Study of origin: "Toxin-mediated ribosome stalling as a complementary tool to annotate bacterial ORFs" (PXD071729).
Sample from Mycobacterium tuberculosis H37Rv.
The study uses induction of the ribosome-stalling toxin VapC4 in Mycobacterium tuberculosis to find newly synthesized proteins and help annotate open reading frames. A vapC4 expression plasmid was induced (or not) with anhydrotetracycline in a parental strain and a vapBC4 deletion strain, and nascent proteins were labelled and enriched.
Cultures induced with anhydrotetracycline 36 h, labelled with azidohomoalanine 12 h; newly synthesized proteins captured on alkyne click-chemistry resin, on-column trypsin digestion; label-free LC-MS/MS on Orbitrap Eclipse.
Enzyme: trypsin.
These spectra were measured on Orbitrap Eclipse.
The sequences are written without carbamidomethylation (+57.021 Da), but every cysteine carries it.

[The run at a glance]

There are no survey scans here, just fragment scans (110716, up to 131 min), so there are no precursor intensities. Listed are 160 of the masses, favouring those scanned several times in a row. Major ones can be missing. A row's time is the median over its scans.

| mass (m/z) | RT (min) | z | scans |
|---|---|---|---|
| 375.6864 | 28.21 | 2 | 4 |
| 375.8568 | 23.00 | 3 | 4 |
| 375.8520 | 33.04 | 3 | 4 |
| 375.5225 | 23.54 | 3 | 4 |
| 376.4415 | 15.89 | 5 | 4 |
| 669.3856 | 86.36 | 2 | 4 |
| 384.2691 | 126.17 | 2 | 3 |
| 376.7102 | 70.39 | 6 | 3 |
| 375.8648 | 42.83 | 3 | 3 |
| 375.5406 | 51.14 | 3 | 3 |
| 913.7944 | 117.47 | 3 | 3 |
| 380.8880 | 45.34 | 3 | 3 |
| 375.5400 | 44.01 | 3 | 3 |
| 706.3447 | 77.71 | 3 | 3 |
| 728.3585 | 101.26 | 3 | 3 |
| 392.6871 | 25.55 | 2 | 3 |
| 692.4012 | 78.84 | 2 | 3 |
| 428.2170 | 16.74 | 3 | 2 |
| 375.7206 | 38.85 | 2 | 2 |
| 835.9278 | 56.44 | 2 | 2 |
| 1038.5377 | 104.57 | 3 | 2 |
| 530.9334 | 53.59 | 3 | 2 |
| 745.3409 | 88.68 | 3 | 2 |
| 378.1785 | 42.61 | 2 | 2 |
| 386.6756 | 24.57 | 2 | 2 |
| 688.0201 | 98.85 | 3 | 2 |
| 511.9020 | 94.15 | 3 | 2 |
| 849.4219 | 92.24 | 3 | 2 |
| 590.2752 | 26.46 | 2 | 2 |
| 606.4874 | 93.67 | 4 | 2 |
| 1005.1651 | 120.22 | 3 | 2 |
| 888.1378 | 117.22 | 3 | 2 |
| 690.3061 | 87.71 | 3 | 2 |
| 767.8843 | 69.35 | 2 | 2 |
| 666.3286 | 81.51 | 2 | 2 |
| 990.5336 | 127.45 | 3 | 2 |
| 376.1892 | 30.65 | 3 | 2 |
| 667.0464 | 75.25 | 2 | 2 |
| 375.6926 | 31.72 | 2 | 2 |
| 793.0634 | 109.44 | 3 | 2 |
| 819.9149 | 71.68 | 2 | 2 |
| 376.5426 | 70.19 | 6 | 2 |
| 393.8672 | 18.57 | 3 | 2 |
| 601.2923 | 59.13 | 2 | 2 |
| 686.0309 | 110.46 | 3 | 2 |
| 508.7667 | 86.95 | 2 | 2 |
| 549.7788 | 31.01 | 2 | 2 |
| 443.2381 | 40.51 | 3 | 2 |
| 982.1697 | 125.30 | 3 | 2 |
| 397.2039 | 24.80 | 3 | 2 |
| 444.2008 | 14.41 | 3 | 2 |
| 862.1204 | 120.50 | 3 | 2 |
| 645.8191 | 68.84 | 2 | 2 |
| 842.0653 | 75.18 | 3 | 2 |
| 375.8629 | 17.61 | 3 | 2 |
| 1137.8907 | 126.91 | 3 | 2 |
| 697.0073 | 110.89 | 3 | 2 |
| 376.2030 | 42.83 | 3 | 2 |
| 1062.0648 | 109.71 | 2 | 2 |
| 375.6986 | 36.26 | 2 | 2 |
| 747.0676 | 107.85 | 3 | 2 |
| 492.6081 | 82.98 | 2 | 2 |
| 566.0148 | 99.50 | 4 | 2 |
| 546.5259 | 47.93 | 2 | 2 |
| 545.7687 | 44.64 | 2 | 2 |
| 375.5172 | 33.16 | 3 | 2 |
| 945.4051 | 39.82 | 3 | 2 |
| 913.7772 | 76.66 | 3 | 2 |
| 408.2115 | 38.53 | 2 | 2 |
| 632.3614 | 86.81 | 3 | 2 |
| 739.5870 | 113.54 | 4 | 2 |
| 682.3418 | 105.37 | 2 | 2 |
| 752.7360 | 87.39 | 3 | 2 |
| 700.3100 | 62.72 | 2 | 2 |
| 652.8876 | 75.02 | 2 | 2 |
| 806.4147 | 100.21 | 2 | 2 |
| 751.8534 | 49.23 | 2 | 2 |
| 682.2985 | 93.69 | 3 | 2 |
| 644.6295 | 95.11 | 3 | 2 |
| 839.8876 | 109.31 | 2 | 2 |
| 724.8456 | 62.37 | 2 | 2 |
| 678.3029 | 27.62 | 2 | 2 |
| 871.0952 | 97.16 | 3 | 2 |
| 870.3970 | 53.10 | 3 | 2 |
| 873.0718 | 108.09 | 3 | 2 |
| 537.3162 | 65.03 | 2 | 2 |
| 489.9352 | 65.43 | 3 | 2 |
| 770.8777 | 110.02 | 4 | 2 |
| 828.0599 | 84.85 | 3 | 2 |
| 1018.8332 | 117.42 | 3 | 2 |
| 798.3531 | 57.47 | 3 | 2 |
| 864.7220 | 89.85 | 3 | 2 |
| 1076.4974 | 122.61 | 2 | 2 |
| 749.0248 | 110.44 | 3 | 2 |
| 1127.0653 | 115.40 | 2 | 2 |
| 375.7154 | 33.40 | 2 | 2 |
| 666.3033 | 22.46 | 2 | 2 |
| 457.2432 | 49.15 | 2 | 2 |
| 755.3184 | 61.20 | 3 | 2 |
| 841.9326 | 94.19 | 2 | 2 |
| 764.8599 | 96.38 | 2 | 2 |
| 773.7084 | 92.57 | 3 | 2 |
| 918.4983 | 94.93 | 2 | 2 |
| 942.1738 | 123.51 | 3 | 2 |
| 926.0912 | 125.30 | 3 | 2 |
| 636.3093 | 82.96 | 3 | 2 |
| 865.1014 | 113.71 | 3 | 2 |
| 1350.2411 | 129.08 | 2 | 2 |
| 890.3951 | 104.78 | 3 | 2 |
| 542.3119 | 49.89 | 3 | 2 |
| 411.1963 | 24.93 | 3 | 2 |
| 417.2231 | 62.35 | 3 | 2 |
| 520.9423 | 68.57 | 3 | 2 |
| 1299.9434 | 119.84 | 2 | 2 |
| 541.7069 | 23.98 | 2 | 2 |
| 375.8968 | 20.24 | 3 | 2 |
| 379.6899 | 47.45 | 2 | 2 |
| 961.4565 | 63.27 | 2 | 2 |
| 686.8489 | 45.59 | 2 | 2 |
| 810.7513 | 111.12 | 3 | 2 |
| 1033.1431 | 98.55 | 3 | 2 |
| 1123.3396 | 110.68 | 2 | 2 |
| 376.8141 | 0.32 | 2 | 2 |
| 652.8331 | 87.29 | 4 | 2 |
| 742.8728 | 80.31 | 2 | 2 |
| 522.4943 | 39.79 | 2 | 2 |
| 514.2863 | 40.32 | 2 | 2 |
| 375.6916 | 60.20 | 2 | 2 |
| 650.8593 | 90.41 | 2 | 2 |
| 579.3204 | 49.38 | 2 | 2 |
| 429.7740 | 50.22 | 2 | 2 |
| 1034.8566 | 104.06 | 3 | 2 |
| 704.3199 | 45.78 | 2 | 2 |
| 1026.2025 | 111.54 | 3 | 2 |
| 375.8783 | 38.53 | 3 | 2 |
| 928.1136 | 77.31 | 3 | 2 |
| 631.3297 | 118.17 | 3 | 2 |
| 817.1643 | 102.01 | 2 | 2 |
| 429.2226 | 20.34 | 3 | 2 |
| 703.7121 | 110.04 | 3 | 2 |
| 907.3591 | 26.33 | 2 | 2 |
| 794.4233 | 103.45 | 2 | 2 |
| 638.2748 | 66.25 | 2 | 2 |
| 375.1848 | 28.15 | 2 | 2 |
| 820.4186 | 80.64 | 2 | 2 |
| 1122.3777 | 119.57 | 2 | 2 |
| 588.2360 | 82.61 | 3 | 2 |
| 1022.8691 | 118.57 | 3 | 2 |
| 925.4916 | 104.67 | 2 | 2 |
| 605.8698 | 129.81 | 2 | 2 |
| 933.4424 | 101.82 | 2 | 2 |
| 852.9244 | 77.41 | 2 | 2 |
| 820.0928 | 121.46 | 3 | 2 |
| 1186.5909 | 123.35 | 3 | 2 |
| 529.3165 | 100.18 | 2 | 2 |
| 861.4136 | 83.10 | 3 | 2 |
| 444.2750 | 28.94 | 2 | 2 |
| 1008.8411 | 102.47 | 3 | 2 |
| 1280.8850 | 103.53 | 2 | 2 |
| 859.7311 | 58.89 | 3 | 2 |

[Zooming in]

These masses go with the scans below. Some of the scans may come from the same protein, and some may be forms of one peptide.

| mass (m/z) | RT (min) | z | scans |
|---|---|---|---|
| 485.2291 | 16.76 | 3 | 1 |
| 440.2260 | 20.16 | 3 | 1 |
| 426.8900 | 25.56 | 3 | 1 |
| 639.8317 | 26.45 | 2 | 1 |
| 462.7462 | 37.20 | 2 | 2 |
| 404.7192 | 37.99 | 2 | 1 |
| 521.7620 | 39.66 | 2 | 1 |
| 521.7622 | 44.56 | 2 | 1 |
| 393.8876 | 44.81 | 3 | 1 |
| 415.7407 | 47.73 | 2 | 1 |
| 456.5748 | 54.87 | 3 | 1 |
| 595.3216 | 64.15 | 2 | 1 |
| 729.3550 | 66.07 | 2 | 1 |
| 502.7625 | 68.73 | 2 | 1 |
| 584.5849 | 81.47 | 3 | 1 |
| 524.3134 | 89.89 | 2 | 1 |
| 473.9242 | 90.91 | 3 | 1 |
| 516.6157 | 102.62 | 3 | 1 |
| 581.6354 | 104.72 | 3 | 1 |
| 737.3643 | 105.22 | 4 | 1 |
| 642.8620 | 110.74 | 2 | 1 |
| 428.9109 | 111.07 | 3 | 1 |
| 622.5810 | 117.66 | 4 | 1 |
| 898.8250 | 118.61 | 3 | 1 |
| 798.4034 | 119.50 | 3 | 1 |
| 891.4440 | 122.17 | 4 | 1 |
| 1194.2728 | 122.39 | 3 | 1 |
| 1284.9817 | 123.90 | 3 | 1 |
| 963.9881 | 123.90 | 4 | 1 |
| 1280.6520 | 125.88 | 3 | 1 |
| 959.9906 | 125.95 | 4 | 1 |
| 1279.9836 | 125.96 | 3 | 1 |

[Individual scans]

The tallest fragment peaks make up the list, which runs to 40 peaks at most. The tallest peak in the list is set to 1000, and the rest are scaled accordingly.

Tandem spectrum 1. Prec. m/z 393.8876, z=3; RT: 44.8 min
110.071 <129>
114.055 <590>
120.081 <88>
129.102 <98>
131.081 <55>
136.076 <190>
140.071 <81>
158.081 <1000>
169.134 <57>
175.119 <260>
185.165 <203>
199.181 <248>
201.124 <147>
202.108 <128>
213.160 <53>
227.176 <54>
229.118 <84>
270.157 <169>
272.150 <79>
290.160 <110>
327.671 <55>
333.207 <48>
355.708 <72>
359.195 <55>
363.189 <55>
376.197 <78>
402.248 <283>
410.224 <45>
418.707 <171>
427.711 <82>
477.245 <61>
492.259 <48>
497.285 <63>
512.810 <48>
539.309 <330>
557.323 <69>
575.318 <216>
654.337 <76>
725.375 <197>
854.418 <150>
What each peak is: 110.071 (Imm-H), 175.119 (y1), 199.181 (a2), 227.176 (b2), 270.157 (y5++), 327.671 (y6++), 363.189 (y7++), 402.248 (y4), 418.707 (y8-H2O++), 427.711 (y8++), 477.245 (y9++), 539.309 (y5), 654.337 (y6), 725.375 (y7), 854.418 (y8)
Peptide: LLVEADHGAVR (0.99)
From: Multifunctional non-homologous end joining DNA repair protein LigD (ligD, P9WNV3)

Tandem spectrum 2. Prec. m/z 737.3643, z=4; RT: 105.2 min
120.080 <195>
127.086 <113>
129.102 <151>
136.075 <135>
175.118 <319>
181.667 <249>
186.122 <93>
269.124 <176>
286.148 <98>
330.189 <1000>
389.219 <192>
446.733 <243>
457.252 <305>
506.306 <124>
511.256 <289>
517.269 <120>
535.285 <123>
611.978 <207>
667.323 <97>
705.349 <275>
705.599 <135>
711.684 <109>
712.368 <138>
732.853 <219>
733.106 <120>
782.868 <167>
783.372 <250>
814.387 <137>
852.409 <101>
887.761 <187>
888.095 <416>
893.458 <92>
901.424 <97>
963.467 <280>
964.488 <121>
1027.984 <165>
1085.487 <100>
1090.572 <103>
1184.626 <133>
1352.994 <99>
What each peak is: 120.080 (Imm-F), 175.118 (y1), 269.124 (b2-NH3), 286.148 (b2), 389.219 (y6++), 446.733 (y7++), 506.306 (y4), 511.256 (y8++), 611.978 (y15+++), 711.684 (y18+++), 732.853 (parent-H2O++++), 733.106 (parent-NH3++++), 782.868 (y13++), 783.372 (y13++ iso1), 814.387 (b22+++), 852.409 (y14-NH3++), 887.761 (y24+++), 888.095 (y24+++ iso1), 963.467 (b18++), 1027.984 (b19++), 1085.487 (b20++)
Peptide: ERPASSGEGLELRPFSPDEDRDIFAR (0.90)
From: GCN5-related N-acetyltransferase (Rv0730, I6XW38)

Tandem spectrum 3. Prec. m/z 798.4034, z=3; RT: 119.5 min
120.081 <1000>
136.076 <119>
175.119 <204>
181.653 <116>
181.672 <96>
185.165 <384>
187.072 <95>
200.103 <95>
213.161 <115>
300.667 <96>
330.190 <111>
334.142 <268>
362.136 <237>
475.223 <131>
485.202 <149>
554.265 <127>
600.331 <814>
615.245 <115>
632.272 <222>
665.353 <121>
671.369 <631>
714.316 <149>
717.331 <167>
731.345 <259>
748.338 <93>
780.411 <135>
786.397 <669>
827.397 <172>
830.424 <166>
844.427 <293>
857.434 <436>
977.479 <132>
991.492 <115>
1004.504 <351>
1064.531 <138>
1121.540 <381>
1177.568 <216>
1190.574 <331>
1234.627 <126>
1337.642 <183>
What each peak is: 120.081 (Imm-F), 175.119 (y1), 185.165 (a2), 187.072 (DA internal), 213.161 (b2), 300.667 (y5++), 334.142 (FGE internal), 485.202 (PSDAN internal), 600.331 (y5), 632.272 (PSDANF internal), 671.369 (y6), 786.397 (y7), 827.397 (b8-NH3), 844.427 (b8), 857.434 (y8), 1004.504 (y9), 1190.574 (y11), 1337.642 (y12)
Peptide: VIPSDANFVLFGEFADAPAAWR (0.90)
From: Histidinol-phosphate aminotransferase (hisC, P9WML7)

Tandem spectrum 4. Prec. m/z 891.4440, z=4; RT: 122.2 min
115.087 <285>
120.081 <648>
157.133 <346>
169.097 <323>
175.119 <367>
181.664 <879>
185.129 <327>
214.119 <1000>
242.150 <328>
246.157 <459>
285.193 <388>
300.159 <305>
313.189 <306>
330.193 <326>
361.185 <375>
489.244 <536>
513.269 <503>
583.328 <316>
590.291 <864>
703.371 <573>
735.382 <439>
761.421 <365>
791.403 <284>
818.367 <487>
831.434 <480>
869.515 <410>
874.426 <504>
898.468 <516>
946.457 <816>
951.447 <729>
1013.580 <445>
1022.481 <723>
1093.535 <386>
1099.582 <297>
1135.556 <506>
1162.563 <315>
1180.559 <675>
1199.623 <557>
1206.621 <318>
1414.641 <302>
What each peak is: 115.087 (a2), 120.081 (Imm-F), 157.133 (AI-CO internal), 175.119 (y1), 185.129 (AI internal), 214.119 (b3), 242.150 (QL internal), 246.157 (y2), 285.193 (a4), 313.189 (b4), 361.185 (y3), 489.244 (y4), 513.269 (b6), 590.291 (y5), 703.371 (y6), 831.434 (y7), 946.457 (y8), 1093.535 (y9), 1162.563 (y10-H2O), 1180.559 (y10), 1414.641 (y12)
Peptide: AAAVEAIVNLLGTSHLAAEAVM(+15.99)SM(+15.99)SFDQLTQDAR (0.90)
From: GCN5-related N-acetyltransferase (Rv0730, I6XW38)

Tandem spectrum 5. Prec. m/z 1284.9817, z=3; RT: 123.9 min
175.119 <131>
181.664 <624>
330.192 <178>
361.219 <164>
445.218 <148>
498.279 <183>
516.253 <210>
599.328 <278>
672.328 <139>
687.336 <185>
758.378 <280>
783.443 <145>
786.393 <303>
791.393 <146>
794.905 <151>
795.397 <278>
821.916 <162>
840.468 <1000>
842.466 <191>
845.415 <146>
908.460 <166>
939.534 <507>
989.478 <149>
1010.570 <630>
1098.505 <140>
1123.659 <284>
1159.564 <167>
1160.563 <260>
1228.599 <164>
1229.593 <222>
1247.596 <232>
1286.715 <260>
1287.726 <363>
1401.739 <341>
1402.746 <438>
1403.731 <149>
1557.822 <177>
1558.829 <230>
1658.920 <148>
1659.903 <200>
What each peak is: 175.119 (y1), 361.219 (y3), 498.279 (y4), 516.253 (b5), 599.328 (y5), 687.336 (PTVM(+15.99)LE internal), 758.378 (b7), 783.443 (y7), 840.468 (y8), 845.415 (b8), 939.534 (y9), 989.478 (b10), 1010.570 (y10), 1123.659 (y11), 1159.564 (b12), 1228.599 (b13-H2O), 1229.593 (b13-H2O iso1), 1286.715 (y12), 1287.726 (y12 iso1), 1401.739 (y13), 1402.746 (y13 iso1), 1557.822 (y15), 1558.829 (y15 iso1)
Peptide: APTVM(+15.99)LESSGGLSLQTAATYAETGVDYLAVGALTHSVR (0.90)
From: Nicotinate-nucleotide pyrophosphorylase [carboxylating] (nadC, P9WJJ7)

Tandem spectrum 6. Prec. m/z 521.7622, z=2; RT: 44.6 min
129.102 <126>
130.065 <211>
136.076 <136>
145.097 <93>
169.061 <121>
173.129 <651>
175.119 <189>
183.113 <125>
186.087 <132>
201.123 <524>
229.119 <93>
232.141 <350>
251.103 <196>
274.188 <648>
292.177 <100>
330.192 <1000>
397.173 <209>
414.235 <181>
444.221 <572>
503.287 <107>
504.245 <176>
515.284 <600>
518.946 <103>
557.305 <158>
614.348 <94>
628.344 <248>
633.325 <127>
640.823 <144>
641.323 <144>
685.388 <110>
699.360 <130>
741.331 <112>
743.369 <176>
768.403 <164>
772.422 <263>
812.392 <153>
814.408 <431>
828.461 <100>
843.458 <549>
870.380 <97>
What each peak is: 175.119 (y1), 201.123 (a2), 229.119 (b2), 397.173 (b4-H2O), 557.305 (y5), 628.344 (y6), 743.369 (y7), 814.408 (y8)
Peptide: LDADAPVADR (0.99)
From: Multifunctional non-homologous end joining DNA repair protein LigD (ligD, P9WNV3)

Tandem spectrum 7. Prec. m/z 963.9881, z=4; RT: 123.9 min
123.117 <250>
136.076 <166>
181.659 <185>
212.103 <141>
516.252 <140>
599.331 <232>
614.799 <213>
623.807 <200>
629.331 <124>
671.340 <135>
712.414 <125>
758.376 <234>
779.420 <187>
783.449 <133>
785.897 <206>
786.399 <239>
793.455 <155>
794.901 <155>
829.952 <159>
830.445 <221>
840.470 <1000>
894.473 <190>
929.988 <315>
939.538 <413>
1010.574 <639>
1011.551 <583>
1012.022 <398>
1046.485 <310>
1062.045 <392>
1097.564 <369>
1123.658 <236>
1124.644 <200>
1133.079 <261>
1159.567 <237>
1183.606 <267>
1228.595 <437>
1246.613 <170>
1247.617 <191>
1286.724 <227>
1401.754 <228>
Same neutral mass as scan 5, in a different charge state and at about the same time. The peaks in common include that scan's y5, y7, y8, y9, y10, y11, y12 and y13.
What each peak is: 136.076 (Imm-Y), 516.252 (b5), 599.331 (y5), 629.331 (b6), 712.414 (y6), 758.376 (b7), 779.420 (y15++), 783.449 (y7), 829.952 (y16++), 840.470 (y8), 894.473 (y17++), 929.988 (y18++), 939.538 (y9), 1010.574 (y10), 1046.485 (b11), 1062.045 (y20++), 1097.564 (y21++), 1123.658 (y11), 1133.079 (y22++), 1159.567 (b12), 1183.606 (y23++), 1228.595 (b13-H2O), 1246.613 (b13), 1247.617 (b13 iso1), 1286.724 (y12), 1401.754 (y13)
Peptide: APTVM(+15.99)LESSGGLSLQTAATYAETGVDYLAVGALTHSVR (0.98)
From: Nicotinate-nucleotide pyrophosphorylase [carboxylating] (nadC, P9WJJ7)

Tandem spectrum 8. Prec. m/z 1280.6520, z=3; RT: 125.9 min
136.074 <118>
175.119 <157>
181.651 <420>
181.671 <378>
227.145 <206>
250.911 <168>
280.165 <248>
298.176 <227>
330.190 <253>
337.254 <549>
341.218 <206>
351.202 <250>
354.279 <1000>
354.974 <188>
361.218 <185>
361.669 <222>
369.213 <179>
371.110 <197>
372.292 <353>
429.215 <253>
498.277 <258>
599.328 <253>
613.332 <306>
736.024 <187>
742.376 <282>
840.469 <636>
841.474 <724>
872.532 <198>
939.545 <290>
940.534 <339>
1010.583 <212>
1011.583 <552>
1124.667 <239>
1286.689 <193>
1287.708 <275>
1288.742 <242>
What each peak is: 136.074 (Imm-Y), 175.119 (y1), 280.165 (PTV-H2O internal), 298.176 (PTV internal), 341.218 (a4), 351.202 (b4-H2O), 361.218 (y3), 369.213 (b4), 429.215 (PTVM internal), 498.277 (y4), 599.328 (y5), 613.332 (b6), 742.376 (b7), 840.469 (y8), 841.474 (y8 iso1), 939.545 (y9), 1010.583 (y10), 1011.583 (y10 iso1)
Peptide: APTVMLESSGGLSLQTAATYAETGVDYLAVGALTHSVR at M+3 (0.85)
From: Nicotinate-nucleotide pyrophosphorylase [carboxylating] (nadC, P9WJJ7)

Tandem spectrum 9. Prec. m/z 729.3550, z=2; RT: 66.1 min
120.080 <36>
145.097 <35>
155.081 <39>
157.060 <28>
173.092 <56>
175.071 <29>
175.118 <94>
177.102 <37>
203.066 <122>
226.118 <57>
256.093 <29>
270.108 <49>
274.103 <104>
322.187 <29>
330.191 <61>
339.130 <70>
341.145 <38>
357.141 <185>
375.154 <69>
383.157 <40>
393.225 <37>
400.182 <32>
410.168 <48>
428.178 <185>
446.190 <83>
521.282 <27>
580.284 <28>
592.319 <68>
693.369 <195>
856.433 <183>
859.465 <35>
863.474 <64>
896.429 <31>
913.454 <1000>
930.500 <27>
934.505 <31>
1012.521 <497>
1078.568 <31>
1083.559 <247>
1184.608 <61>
What each peak is: 120.080 (Imm-F), 145.097 (AT-CO internal), 155.081 (AT-H2O internal), 173.092 (AT internal), 175.071 (a2), 175.118 (y1), 203.066 (b2), 256.093 (b3-H2O), 274.103 (b3), 322.187 (y2), 357.141 (b4-H2O), 375.154 (b4), 393.225 (y3), 428.178 (b5-H2O), 446.190 (b5), 521.282 (y4), 592.319 (y5), 693.369 (y6), 856.433 (y7), 896.429 (y8-NH3), 913.454 (y8), 1012.521 (y9), 1083.559 (y10), 1184.608 (y11)
Peptide: SDATAVGYTAQAFR (0.99)
From: Uncharacterized ABC transporter ATP-binding protein Rv2564 (Rv2564, P9WQI5)

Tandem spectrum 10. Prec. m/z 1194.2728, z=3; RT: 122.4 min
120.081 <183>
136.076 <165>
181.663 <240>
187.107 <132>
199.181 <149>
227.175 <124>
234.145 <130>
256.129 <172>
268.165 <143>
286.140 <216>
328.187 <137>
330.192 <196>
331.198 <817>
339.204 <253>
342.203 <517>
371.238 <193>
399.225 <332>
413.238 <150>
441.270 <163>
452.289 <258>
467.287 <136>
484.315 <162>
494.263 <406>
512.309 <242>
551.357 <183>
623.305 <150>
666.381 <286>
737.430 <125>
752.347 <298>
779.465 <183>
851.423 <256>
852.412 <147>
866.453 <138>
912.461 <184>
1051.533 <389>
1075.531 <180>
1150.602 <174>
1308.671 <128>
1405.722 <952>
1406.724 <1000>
What each peak is: 120.081 (Imm-F), 136.076 (Imm-Y), 187.107 (VS internal), 199.181 (a2), 227.175 (b2), 234.145 (y2), 256.129 (PSA internal), 268.165 (VAP internal), 286.140 (DVA internal), 328.187 (LDV internal), 331.198 (y3), 339.204 (APGI internal), 342.203 (b3), 399.225 (LDVA internal), 441.270 (b4), 452.289 (PGIAI internal), 484.315 (a5), 494.263 (y4), 512.309 (b5), 551.357 (PGIAIV internal), 623.305 (y5), 666.381 (b7), 752.347 (y6), 779.465 (b8), 851.423 (y7), 1051.533 (y9), 1150.602 (y10), 1308.671 (y12), 1405.722 (y13), 1406.724 (y13 iso1)
Peptide: LLDVAPGIAIVDEAYGEFSSQPSAVSLVEEYPSK (0.90)
From: Histidinol-phosphate aminotransferase (hisC, P9WML7)

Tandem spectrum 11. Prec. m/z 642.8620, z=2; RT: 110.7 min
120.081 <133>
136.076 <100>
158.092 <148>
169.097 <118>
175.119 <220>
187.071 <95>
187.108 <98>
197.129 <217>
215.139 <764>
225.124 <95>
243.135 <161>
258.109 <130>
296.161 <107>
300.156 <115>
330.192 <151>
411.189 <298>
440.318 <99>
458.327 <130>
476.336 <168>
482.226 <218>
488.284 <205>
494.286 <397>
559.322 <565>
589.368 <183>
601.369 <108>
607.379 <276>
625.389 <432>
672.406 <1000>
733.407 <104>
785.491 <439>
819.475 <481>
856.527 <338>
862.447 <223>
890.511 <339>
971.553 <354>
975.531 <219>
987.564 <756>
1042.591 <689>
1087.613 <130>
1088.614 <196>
What each peak is: 158.092 (y1-NH3), 175.119 (y1), 187.071 (AD internal), 215.139 (a2), 225.124 (b2-H2O), 243.135 (b2), 258.109 (ADA internal), 296.161 (b3-H2O), 300.156 (IAD internal), 411.189 (b4-H2O), 482.226 (b5-H2O), 488.284 (y4), 559.322 (y5), 672.406 (y6), 785.491 (y7), 856.527 (y8), 971.553 (y9), 1042.591 (y10)
Peptide: EIADALLAALER (0.99)
From: GCN5-related N-acetyltransferase (Rv0730, I6XW38)

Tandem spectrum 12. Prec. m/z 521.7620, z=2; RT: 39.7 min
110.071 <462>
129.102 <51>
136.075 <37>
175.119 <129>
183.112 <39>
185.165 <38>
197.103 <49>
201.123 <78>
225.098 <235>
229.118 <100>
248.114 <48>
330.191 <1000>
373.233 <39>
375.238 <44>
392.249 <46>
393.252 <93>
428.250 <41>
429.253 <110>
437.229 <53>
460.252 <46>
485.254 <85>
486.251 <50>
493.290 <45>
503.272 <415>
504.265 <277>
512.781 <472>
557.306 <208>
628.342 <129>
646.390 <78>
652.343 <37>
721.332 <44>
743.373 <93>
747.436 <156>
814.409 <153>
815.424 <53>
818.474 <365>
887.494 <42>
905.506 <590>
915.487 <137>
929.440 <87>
Same precursor as scan 6, but 5 min earlier. The peaks in common include that scan's b2, y1, y5, y6, y7 and y8.
What each peak is: 175.119 (y1), 201.123 (a2), 229.118 (b2), 460.252 (y4), 557.306 (y5), 628.342 (y6), 743.373 (y7), 814.409 (y8), 929.440 (y9)
Peptide: LDADAPVADR (0.99)
From: Multifunctional non-homologous end joining DNA repair protein LigD (ligD, P9WNV3)

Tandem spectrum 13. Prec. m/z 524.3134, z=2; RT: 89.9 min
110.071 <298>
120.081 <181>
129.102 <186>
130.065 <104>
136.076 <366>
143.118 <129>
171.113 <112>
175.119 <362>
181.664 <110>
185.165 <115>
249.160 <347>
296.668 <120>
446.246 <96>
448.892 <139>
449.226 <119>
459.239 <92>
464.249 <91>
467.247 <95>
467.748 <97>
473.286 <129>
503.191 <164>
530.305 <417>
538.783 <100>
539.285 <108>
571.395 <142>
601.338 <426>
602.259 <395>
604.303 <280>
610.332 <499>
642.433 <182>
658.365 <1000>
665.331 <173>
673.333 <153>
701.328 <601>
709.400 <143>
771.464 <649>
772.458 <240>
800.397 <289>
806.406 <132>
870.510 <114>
What each peak is: 136.076 (Imm-Y), 175.119 (y1), 249.160 (a2), 571.395 (y5), 642.433 (y6), 771.464 (y7)
Peptide: YLEAGILIR (0.99)
From: Histidinol-phosphate aminotransferase (hisC, P9WML7)
Probable second peptide in the scan: HSYDVVVIGAGGAGLR [z=3] - 473.286 (y5), 503.191 (b4), 530.305 (y6), 601.338 (y7), 602.259 (b5), 658.365 (y8), 701.328 (b6), 800.397 (b7), 870.510 (y10)

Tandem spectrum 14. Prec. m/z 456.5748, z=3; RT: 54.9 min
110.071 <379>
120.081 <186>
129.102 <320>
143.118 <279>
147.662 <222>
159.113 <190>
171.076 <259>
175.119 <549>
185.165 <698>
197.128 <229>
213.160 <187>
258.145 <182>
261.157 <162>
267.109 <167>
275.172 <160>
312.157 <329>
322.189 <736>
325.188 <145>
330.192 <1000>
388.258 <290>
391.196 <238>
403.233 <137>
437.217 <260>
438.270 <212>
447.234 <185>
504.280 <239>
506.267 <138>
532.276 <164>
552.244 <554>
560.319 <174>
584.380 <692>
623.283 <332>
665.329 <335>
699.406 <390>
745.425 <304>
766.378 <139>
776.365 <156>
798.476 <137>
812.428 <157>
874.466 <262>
What each peak is: 110.071 (Imm-H), 129.102 (y1-H2O), 261.157 (y2), 267.109 (b2), 403.233 (y4), 437.217 (b4), 532.276 (y5), 552.244 (b5), 623.283 (b6)
Peptide: HEVADAIVEAANK at M+1 (0.90)
From: GCN5-related N-acetyltransferase (Rv0730, I6XW38)

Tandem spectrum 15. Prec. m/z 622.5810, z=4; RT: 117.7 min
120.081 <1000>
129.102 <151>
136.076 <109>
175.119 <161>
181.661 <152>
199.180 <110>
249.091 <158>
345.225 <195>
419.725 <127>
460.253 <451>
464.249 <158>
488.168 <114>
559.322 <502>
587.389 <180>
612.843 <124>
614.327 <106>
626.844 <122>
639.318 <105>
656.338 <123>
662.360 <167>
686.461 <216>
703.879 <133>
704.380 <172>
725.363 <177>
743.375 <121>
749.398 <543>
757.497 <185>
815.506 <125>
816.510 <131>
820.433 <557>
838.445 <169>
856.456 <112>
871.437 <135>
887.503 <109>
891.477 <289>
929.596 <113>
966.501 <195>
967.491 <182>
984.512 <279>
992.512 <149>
What each peak is: 175.119 (y1), 249.091 (b2), 345.225 (y3), 460.253 (y4), 559.322 (y5), 626.844 (b12++), 662.360 (b13++), 703.879 (b14-H2O++), 704.380 (b14-H2O++ iso1), 749.398 (y6), 820.433 (y7), 891.477 (y8), 992.512 (y9)
Peptide: TM(+15.99)LNLVGHLSGIATATAAW(+3.99)VDAVR (0.40)
From: Nicotinate-nucleotide pyrophosphorylase [carboxylating] (nadC, P9WJJ7), if the peptide is right

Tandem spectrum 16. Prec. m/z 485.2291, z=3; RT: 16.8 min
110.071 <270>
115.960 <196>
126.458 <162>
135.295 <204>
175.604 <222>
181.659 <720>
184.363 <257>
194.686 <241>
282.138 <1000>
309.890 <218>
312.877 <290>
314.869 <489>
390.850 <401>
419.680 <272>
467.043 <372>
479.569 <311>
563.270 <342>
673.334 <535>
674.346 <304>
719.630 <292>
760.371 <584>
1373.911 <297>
What each peak is: 110.071 (Imm-H), 282.138 (b5++), 419.680 (b8++), 563.270 (b5), 673.334 (y6), 760.371 (y7)
Peptide: HRPGDMSGGQQQR (0.90)
From: Uncharacterized ABC transporter ATP-binding protein Rv2564 (Rv2564, P9WQI5)

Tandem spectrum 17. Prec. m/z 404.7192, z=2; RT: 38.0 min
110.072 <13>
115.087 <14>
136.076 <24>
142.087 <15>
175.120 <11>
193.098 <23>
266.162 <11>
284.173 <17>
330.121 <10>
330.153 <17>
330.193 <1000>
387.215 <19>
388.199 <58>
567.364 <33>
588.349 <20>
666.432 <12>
What each peak is: 136.076 (Imm-Y), 175.120 (y1), 193.098 (a2), 266.162 (y5++), 588.349 (y6)
Peptide: GYGTAALR (0.90)
From: GCN5-related N-acetyltransferase (Rv0730, I6XW38)

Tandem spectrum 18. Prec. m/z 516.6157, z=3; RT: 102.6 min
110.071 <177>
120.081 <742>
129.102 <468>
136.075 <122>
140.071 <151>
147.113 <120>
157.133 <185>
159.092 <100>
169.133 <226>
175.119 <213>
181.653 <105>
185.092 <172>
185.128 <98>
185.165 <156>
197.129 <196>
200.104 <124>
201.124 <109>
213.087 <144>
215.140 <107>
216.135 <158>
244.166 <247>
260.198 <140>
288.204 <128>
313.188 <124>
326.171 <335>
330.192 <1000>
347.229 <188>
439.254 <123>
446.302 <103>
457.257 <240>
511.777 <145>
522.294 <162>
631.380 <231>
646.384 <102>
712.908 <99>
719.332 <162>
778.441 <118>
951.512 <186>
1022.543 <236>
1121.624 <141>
What each peak is: 120.081 (Imm-F), 213.087 (b2-H2O), 215.140 (y4-NH3++), 260.198 (y2), 326.171 (PVE internal), 347.229 (y3), 439.254 (PVEL internal), 446.302 (y4), 631.380 (y6), 778.441 (y7), 1121.624 (y10)
Peptide: ETPVELTFGQVSKI (0.90)
From: Transcription termination/antitermination protein NusG (nusG, P9WIU9)

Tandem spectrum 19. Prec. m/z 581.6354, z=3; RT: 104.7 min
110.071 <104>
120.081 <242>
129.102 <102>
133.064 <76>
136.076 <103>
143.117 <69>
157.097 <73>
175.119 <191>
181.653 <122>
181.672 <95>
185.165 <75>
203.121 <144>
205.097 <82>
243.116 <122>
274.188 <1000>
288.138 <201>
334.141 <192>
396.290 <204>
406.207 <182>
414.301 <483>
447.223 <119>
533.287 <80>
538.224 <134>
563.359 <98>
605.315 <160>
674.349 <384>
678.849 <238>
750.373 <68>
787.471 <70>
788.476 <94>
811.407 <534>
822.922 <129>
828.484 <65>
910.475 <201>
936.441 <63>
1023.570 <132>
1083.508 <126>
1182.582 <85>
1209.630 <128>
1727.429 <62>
What each peak is: 110.071 (Imm-H), 120.081 (Imm-F), 129.102 (a2), 157.097 (b2), 175.119 (y1), 205.097 (FG internal), 274.188 (y2), 288.138 (b3), 334.141 (FGE internal), 406.207 (y7++), 447.223 (y8-NH3++), 605.315 (y11++), 674.349 (y6), 678.849 (y12++), 811.407 (y7), 910.475 (y8), 1209.630 (y11)
Peptide: VGMVFGELVHGEVDVR (0.99)
From: GCN5-related N-acetyltransferase (Rv0730, I6XW38)

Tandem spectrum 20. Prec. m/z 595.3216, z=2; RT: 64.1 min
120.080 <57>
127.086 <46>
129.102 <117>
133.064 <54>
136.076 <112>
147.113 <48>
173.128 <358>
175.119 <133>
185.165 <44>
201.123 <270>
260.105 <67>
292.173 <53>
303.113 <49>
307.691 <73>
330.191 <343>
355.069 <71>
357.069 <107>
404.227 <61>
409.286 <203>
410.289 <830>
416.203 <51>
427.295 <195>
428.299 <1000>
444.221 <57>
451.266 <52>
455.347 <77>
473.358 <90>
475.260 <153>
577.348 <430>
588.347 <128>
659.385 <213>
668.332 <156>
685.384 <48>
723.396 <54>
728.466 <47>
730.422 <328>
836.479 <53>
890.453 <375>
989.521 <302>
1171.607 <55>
What each peak is: 173.128 (a2), 175.119 (y1), 201.123 (b2), 303.113 (CAA internal), 404.227 (y4), 475.260 (y5), 588.347 (y6), 659.385 (y7), 730.422 (y8), 890.453 (y9), 989.521 (y10)
Peptide: TVVCAALASAAR (0.99)
From: Dethiobiotin synthetase BioD (bioD, P9WPQ5)

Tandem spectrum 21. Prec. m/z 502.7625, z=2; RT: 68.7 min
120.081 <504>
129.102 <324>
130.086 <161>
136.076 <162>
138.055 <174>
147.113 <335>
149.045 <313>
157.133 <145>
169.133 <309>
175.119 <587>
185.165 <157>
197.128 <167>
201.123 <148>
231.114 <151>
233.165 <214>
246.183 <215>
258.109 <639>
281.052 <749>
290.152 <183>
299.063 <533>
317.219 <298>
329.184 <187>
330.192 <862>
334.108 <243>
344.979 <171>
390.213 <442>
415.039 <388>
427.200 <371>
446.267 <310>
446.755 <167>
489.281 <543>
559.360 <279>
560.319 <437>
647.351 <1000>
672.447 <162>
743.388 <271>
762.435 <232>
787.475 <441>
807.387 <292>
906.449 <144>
What each peak is: 120.081 (Imm-F), 175.119 (y1), 231.114 (a2), 390.213 (y3), 427.200 (b4-H2O), 489.281 (y4), 560.319 (y5), 647.351 (y6)
Peptide: (-17.03)-QFVSAVTNR (0.99)
From: Conserved protein (Rv3850, P96227)
Probable second peptide in the scan: AM(+15.99)DLILTGR [z=2] - 334.108 (b3), 559.360 (y5), 672.447 (y6), 787.475 (y7)

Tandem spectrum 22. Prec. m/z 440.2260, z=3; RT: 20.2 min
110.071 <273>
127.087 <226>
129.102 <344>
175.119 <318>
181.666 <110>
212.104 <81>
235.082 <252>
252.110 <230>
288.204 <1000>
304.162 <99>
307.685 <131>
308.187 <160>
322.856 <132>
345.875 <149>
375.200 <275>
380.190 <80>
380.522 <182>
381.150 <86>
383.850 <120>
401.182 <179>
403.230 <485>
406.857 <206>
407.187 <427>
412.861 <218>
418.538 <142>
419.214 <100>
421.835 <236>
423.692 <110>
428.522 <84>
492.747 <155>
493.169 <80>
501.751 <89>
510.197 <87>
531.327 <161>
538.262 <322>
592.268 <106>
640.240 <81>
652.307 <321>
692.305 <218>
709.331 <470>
What each peak is: 110.071 (Imm-H), 175.119 (y1), 288.204 (y2), 652.307 (b7)
Peptide: TAEAAAHHNAGIR (0.50)
From: DUF1023 domain-containing protein (Rv2797c, P71654), if the peptide is right
Probable second peptide in the scan: NHEEEM(+15.99)KDLR [z=3] - 252.110 (b2), 381.150 (b3), 403.230 (y3), 510.197 (b4), 531.327 (y4)

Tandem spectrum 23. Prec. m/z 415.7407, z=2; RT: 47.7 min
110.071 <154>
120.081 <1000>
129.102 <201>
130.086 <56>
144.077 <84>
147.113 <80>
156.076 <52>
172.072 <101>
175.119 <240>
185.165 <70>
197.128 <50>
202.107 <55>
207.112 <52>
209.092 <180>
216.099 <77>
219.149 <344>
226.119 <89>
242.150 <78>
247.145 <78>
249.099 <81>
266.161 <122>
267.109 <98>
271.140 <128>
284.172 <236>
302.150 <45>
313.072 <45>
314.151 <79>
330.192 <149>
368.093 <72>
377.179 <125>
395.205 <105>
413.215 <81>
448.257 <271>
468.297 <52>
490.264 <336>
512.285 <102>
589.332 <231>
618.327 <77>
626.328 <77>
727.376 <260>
What each peak is: 175.119 (y1), 242.150 (b3), 377.179 (y3), 490.264 (y4), 589.332 (y5)
Peptide: AGLVISDR (0.99)
From: Possible transcriptional regulatory protein (Probably ArsR-family) (Rv2640c, I6Y1A7)
Probable second peptide in the scan: NGVFVTNVEHK [z=3] - 147.113 (y1), 172.072 (b2), 271.140 (b3), 284.172 (y2), 413.215 (y3), 512.285 (y4), 618.327 (b6), 626.328 (y5), 727.376 (y6)

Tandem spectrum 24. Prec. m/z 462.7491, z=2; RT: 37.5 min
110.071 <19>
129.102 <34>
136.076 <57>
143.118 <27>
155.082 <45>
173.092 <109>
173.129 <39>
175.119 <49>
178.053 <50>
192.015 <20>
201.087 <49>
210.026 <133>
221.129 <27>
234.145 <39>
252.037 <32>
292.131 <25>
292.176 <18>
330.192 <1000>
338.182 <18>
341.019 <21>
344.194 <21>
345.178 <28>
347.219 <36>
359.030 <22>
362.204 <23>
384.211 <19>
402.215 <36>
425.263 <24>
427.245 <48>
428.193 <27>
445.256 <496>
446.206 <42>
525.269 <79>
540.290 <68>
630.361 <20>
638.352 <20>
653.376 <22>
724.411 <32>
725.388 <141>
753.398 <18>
What each peak is: 110.071 (Imm-H), 173.092 (a2), 175.119 (y1), 201.087 (b2), 425.263 (y3), 540.290 (y4), 653.376 (y5), 724.411 (y6)
Peptide: EAAIDLHR (0.90)
From: Histidinol-phosphate aminotransferase (hisC, P9WML7)

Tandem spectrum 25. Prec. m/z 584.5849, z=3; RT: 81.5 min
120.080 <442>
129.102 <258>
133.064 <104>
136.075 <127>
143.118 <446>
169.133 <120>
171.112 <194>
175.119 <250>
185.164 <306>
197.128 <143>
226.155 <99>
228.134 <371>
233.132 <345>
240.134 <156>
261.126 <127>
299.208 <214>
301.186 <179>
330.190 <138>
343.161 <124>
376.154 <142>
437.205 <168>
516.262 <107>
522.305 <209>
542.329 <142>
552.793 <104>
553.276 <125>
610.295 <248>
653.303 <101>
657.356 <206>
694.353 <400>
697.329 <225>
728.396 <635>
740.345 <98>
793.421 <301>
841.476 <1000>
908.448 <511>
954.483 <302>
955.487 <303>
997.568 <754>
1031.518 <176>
What each peak is: -
Peptide: unassigned
Several fragments fit a peptide of similar m/z: AVGVLADLQGPK [z=2] - 171.112 (b2), 228.134 (b3), 301.186 (y3), 542.329 (y5), 657.356 (y6), 728.396 (y7), 841.476 (y8), 997.568 (y10)

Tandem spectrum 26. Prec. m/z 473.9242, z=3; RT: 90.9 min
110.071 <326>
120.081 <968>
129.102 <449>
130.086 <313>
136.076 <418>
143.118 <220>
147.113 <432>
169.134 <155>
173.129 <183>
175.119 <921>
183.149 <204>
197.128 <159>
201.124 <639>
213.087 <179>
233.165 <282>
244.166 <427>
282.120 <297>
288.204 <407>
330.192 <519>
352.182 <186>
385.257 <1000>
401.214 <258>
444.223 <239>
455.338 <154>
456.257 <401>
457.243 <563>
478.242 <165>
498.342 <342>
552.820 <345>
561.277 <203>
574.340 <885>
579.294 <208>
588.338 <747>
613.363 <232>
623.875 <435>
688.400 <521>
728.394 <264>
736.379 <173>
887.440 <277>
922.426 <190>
What each peak is: 110.071 (Imm-H), 175.119 (y1), 282.120 (b3), 288.204 (y2), 385.257 (y3), 478.242 (b5), 498.342 (y4), 561.277 (b6-H2O), 579.294 (b6), 613.363 (y5), 728.394 (y6), 922.426 (b9)
Peptide: SGHPVTLDDLPLR (0.99)
From: Histidinol-phosphate aminotransferase (hisC, P9WML7)

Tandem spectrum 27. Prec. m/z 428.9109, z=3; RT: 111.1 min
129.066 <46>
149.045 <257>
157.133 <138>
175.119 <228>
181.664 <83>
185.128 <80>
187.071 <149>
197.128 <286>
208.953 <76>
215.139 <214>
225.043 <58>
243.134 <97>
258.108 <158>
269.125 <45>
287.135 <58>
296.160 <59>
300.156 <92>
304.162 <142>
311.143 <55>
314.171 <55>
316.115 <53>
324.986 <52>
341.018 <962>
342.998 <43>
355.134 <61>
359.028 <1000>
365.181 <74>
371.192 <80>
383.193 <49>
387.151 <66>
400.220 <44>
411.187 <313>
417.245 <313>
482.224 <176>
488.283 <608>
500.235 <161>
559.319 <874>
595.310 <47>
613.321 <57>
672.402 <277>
The same neutral mass as scan 11, in a different charge state and at about the same time. Shared peaks include scan 11's b2, y1, y4, y5 and y6.
What each peak is: 157.133 (IA-CO internal), 175.119 (y1), 185.128 (IA internal), 187.071 (AD internal), 215.139 (a2), 243.134 (b2), 258.108 (ADA internal), 287.135 (y2-NH3), 296.160 (b3-H2O), 300.156 (IAD internal), 304.162 (y2), 314.171 (b3), 371.192 (IADA internal), 400.220 (y3-NH3), 411.187 (b4-H2O), 417.245 (y3), 482.224 (b5-H2O), 488.283 (y4), 500.235 (b5), 559.319 (y5), 595.310 (b6-H2O), 613.321 (b6), 672.402 (y6)
Peptide: EIADALLAALER (0.99)
From: GCN5-related N-acetyltransferase (Rv0730, I6XW38)

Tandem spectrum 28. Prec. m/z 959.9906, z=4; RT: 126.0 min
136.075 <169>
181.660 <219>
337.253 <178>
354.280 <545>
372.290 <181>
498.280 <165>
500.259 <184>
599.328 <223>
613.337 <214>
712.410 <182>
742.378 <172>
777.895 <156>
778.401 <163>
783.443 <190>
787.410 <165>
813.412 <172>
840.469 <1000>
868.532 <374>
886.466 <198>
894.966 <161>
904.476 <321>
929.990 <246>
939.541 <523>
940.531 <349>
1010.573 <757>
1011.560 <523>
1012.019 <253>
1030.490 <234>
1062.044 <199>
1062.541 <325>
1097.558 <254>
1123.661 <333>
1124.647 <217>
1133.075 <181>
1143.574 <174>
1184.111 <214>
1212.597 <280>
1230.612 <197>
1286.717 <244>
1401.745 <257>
Against scan 5, the neutral mass is about 15.99 Da lighter. The peaks in common include scan 5's y5, y7, y8, y9, y10, y11, y12 and y13. Shifted by that mass: that scan's b5 to 500.259, b7 to 742.378, b12 to 1143.574.
What each peak is: 136.075 (Imm-Y), 498.280 (y4), 500.259 (b5), 599.328 (y5), 613.337 (b6), 712.410 (y6), 742.378 (b7), 783.443 (y7), 840.469 (y8), 929.990 (y18++), 939.541 (y9), 1010.573 (y10), 1030.490 (b11), 1062.044 (y20++), 1062.541 (y20++ iso1), 1097.558 (y21++), 1123.661 (y11), 1133.075 (y22++), 1143.574 (b12), 1212.597 (b13-H2O), 1230.612 (b13), 1286.717 (y12), 1401.745 (y13)
Peptide: APTVMLESSGGLSLQTAATYAETGVDYLAVGALTHSVR (0.99)
From: Nicotinate-nucleotide pyrophosphorylase [carboxylating] (nadC, P9WJJ7)

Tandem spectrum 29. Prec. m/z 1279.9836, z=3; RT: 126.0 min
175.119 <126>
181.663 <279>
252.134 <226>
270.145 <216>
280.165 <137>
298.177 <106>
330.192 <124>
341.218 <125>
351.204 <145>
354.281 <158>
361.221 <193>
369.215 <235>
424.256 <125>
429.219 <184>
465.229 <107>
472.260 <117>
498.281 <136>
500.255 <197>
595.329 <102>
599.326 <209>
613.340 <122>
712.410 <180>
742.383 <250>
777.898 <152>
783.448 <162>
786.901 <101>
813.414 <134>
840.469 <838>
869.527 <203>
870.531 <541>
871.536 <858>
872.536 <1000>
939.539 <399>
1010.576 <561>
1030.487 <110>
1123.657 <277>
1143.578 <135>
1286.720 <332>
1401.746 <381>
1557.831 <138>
What each peak is: 175.119 (y1), 252.134 (b3-H2O), 270.145 (b3), 280.165 (PTV-H2O internal), 298.177 (PTV internal), 341.218 (a4), 351.204 (b4-H2O), 361.221 (y3), 369.215 (b4), 429.219 (PTVM internal), 472.260 (a5), 498.281 (y4), 500.255 (b5), 595.329 (b6-H2O), 599.326 (y5), 613.340 (b6), 712.410 (y6), 742.383 (b7), 783.448 (y7), 840.469 (y8), 939.539 (y9), 1010.576 (y10), 1030.487 (b11), 1123.657 (y11), 1143.578 (b12), 1286.720 (y12), 1401.746 (y13), 1557.831 (y15)
Peptide: APTVMLESSGGLSLQTAATYAETGVDYLAVGALTHSVR at M+1 (0.98)
From: Nicotinate-nucleotide pyrophosphorylase [carboxylating] (nadC, P9WJJ7)

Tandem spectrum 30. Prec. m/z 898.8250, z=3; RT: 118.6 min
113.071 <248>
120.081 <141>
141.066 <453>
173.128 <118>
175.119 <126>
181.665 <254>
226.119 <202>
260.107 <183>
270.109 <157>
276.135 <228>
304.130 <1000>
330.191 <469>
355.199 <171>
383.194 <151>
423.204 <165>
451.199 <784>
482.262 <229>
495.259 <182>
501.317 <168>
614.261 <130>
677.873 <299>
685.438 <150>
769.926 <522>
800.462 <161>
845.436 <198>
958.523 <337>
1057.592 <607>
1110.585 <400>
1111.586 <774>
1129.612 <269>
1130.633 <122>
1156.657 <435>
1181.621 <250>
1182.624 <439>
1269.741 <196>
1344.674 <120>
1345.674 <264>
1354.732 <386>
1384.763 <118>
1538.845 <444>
What each peak is: 175.119 (y1), 501.317 (y5), 677.873 (y13++), 685.438 (y7), 800.462 (y8), 1111.586 (y21++), 1129.612 (y11), 1354.732 (y13)
Peptide: GGIMISQPTLDLIPQSELDALGVVAR at M+1 (0.90)
From: Adenylate cyclase (ATP pyrophosphate-lyase) (Adenylyl cyclase) (Rv1647, P94982)

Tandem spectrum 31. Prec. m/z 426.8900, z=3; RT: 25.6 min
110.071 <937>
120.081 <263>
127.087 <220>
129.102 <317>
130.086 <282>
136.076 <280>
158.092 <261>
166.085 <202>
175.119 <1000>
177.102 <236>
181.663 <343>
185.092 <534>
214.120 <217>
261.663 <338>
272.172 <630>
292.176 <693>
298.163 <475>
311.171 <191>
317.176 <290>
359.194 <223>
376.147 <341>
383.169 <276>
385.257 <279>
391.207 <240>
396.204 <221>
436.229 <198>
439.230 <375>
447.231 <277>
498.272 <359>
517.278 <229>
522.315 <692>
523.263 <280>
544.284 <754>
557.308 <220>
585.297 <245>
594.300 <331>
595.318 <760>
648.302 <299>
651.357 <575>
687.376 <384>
What each peak is: 158.092 (y1-NH3), 175.119 (y1), 311.171 (b4), 439.230 (b5), 447.231 (y5), 544.284 (y6)
Peptide: APAAQPAQPGSAGR (0.90)
From: GCN5-related N-acetyltransferase (Rv0730, I6XW38)

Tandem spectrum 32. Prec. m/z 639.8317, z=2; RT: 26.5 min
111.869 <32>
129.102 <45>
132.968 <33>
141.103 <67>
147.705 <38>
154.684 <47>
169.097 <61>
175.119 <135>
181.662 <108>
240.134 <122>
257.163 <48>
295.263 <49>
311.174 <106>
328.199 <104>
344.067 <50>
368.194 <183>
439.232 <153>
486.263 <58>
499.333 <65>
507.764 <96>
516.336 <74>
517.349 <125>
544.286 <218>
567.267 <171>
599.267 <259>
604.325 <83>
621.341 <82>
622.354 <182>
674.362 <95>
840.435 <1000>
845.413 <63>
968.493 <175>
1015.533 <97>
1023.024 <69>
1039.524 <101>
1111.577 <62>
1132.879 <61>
The same neutral mass as scan 31, in a different charge state. Recurring here: scan 31's b4, b5, y1 and y6.
What each peak is: 141.103 (a2), 169.097 (b2), 175.119 (y1), 240.134 (b3), 311.174 (b4), 368.194 (PAAQ internal), 439.232 (b5), 544.286 (y6), 840.435 (y9), 968.493 (y10), 1039.524 (y11)
Peptide: APAAQPAQPGSAGR (0.90)
From: GCN5-related N-acetyltransferase (Rv0730, I6XW38)

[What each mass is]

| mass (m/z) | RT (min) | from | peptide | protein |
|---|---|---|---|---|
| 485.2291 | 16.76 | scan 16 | HRPGDMSGGQQQR | Rv2564 |
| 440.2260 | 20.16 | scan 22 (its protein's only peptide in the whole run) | TAEAAAHHNAGIR (uncertain) | DUF1023 domain-containing protein (P71654), if the peptide is right (rests on one peptide) |
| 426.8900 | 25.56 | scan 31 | APAAQPAQPGSAGR | GCN5-related N-acetyltransferase (I6XW38) |
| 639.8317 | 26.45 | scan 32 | APAAQPAQPGSAGR | GCN5-related N-acetyltransferase (I6XW38) |
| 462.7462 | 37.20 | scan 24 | EAAIDLHR | hisC |
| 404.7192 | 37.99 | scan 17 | GYGTAALR | GCN5-related N-acetyltransferase (I6XW38) |
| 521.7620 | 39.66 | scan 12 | LDADAPVADR | ligD |
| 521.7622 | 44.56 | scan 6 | LDADAPVADR | ligD |
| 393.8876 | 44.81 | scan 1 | LLVEADHGAVR | ligD |
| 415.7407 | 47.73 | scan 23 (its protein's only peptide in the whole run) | AGLVISDR | Possible transcriptional regulatory protein (Probably ArsR-family) (I6Y1A7) (rests on one peptide) |
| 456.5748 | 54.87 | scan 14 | HEVADAIVEAANK at M+1 | GCN5-related N-acetyltransferase (I6XW38) |
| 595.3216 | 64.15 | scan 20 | TVVCAALASAAR | bioD |
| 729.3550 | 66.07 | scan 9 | SDATAVGYTAQAFR | Rv2564 |
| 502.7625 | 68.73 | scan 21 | (-17.03)-QFVSAVTNR | Conserved protein (P96227) |
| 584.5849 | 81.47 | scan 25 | unlabelled | - |
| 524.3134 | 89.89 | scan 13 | YLEAGILIR | hisC |
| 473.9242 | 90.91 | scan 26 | SGHPVTLDDLPLR | hisC |
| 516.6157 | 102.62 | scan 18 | ETPVELTFGQVSKI | nusG |
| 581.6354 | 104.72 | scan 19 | VGMVFGELVHGEVDVR | GCN5-related N-acetyltransferase (I6XW38) |
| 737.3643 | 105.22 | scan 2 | ERPASSGEGLELRPFSPDEDRDIFAR | GCN5-related N-acetyltransferase (I6XW38) |
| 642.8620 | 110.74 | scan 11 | EIADALLAALER | GCN5-related N-acetyltransferase (I6XW38) |
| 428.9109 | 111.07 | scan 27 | EIADALLAALER | GCN5-related N-acetyltransferase (I6XW38) |
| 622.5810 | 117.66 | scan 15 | TM(+15.99)LNLVGHLSGIATATAAW(+3.99)VDAVR (only a guess) | nadC, if the peptide is right |
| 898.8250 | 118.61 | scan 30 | GGIMISQPTLDLIPQSELDALGVVAR at M+1 | Adenylate cyclase (ATP pyrophosphate-lyase) (Adenylyl cyclase) (P94982) |
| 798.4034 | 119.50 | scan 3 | VIPSDANFVLFGEFADAPAAWR | hisC |
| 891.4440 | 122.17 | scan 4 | AAAVEAIVNLLGTSHLAAEAVM(+15.99)SM(+15.99)SFDQLTQDAR | GCN5-related N-acetyltransferase (I6XW38) |
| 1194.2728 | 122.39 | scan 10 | LLDVAPGIAIVDEAYGEFSSQPSAVSLVEEYPSK | hisC |
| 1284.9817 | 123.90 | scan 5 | APTVM(+15.99)LESSGGLSLQTAATYAETGVDYLAVGALTHSVR | nadC |
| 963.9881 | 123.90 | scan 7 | APTVM(+15.99)LESSGGLSLQTAATYAETGVDYLAVGALTHSVR | nadC |
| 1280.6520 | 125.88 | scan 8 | APTVMLESSGGLSLQTAATYAETGVDYLAVGALTHSVR at M+3 | nadC |
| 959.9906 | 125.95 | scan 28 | APTVMLESSGGLSLQTAATYAETGVDYLAVGALTHSVR | nadC |
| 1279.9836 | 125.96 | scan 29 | APTVMLESSGGLSLQTAATYAETGVDYLAVGALTHSVR at M+1 | nadC |

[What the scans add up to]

- Scans 1, 6 and 12: 2 peptides of Multifunctional non-homologous end joining DNA repair protein LigD (ligD, P9WNV3). These scans cover residues 287-296 and 487-497 of its 759 residues.
- Scans 2, 4, 11, 14, 17, 19, 27, 31 and 32: 7 peptides of GCN5-related N-acetyltransferase (Rv0730, I6XW38). These scans cover residues 26-37, 39-85, 105-130, 177-192, 203-210 and 229-242 of its 242 residues.
- Scans 3, 10, 13, 24 and 26: 5 peptides of Histidinol-phosphate aminotransferase (hisC, P9WML7). These scans cover residues 4-16, 59-66, 190-223, 306-327 and 329-337 of its 380 residues.
- Scans 9 and 16: 2 peptides of Uncharacterized ABC transporter ATP-binding protein Rv2564 (Rv2564, P9WQI5). These scans cover residues 139-151 and 297-310 of its 330 residues.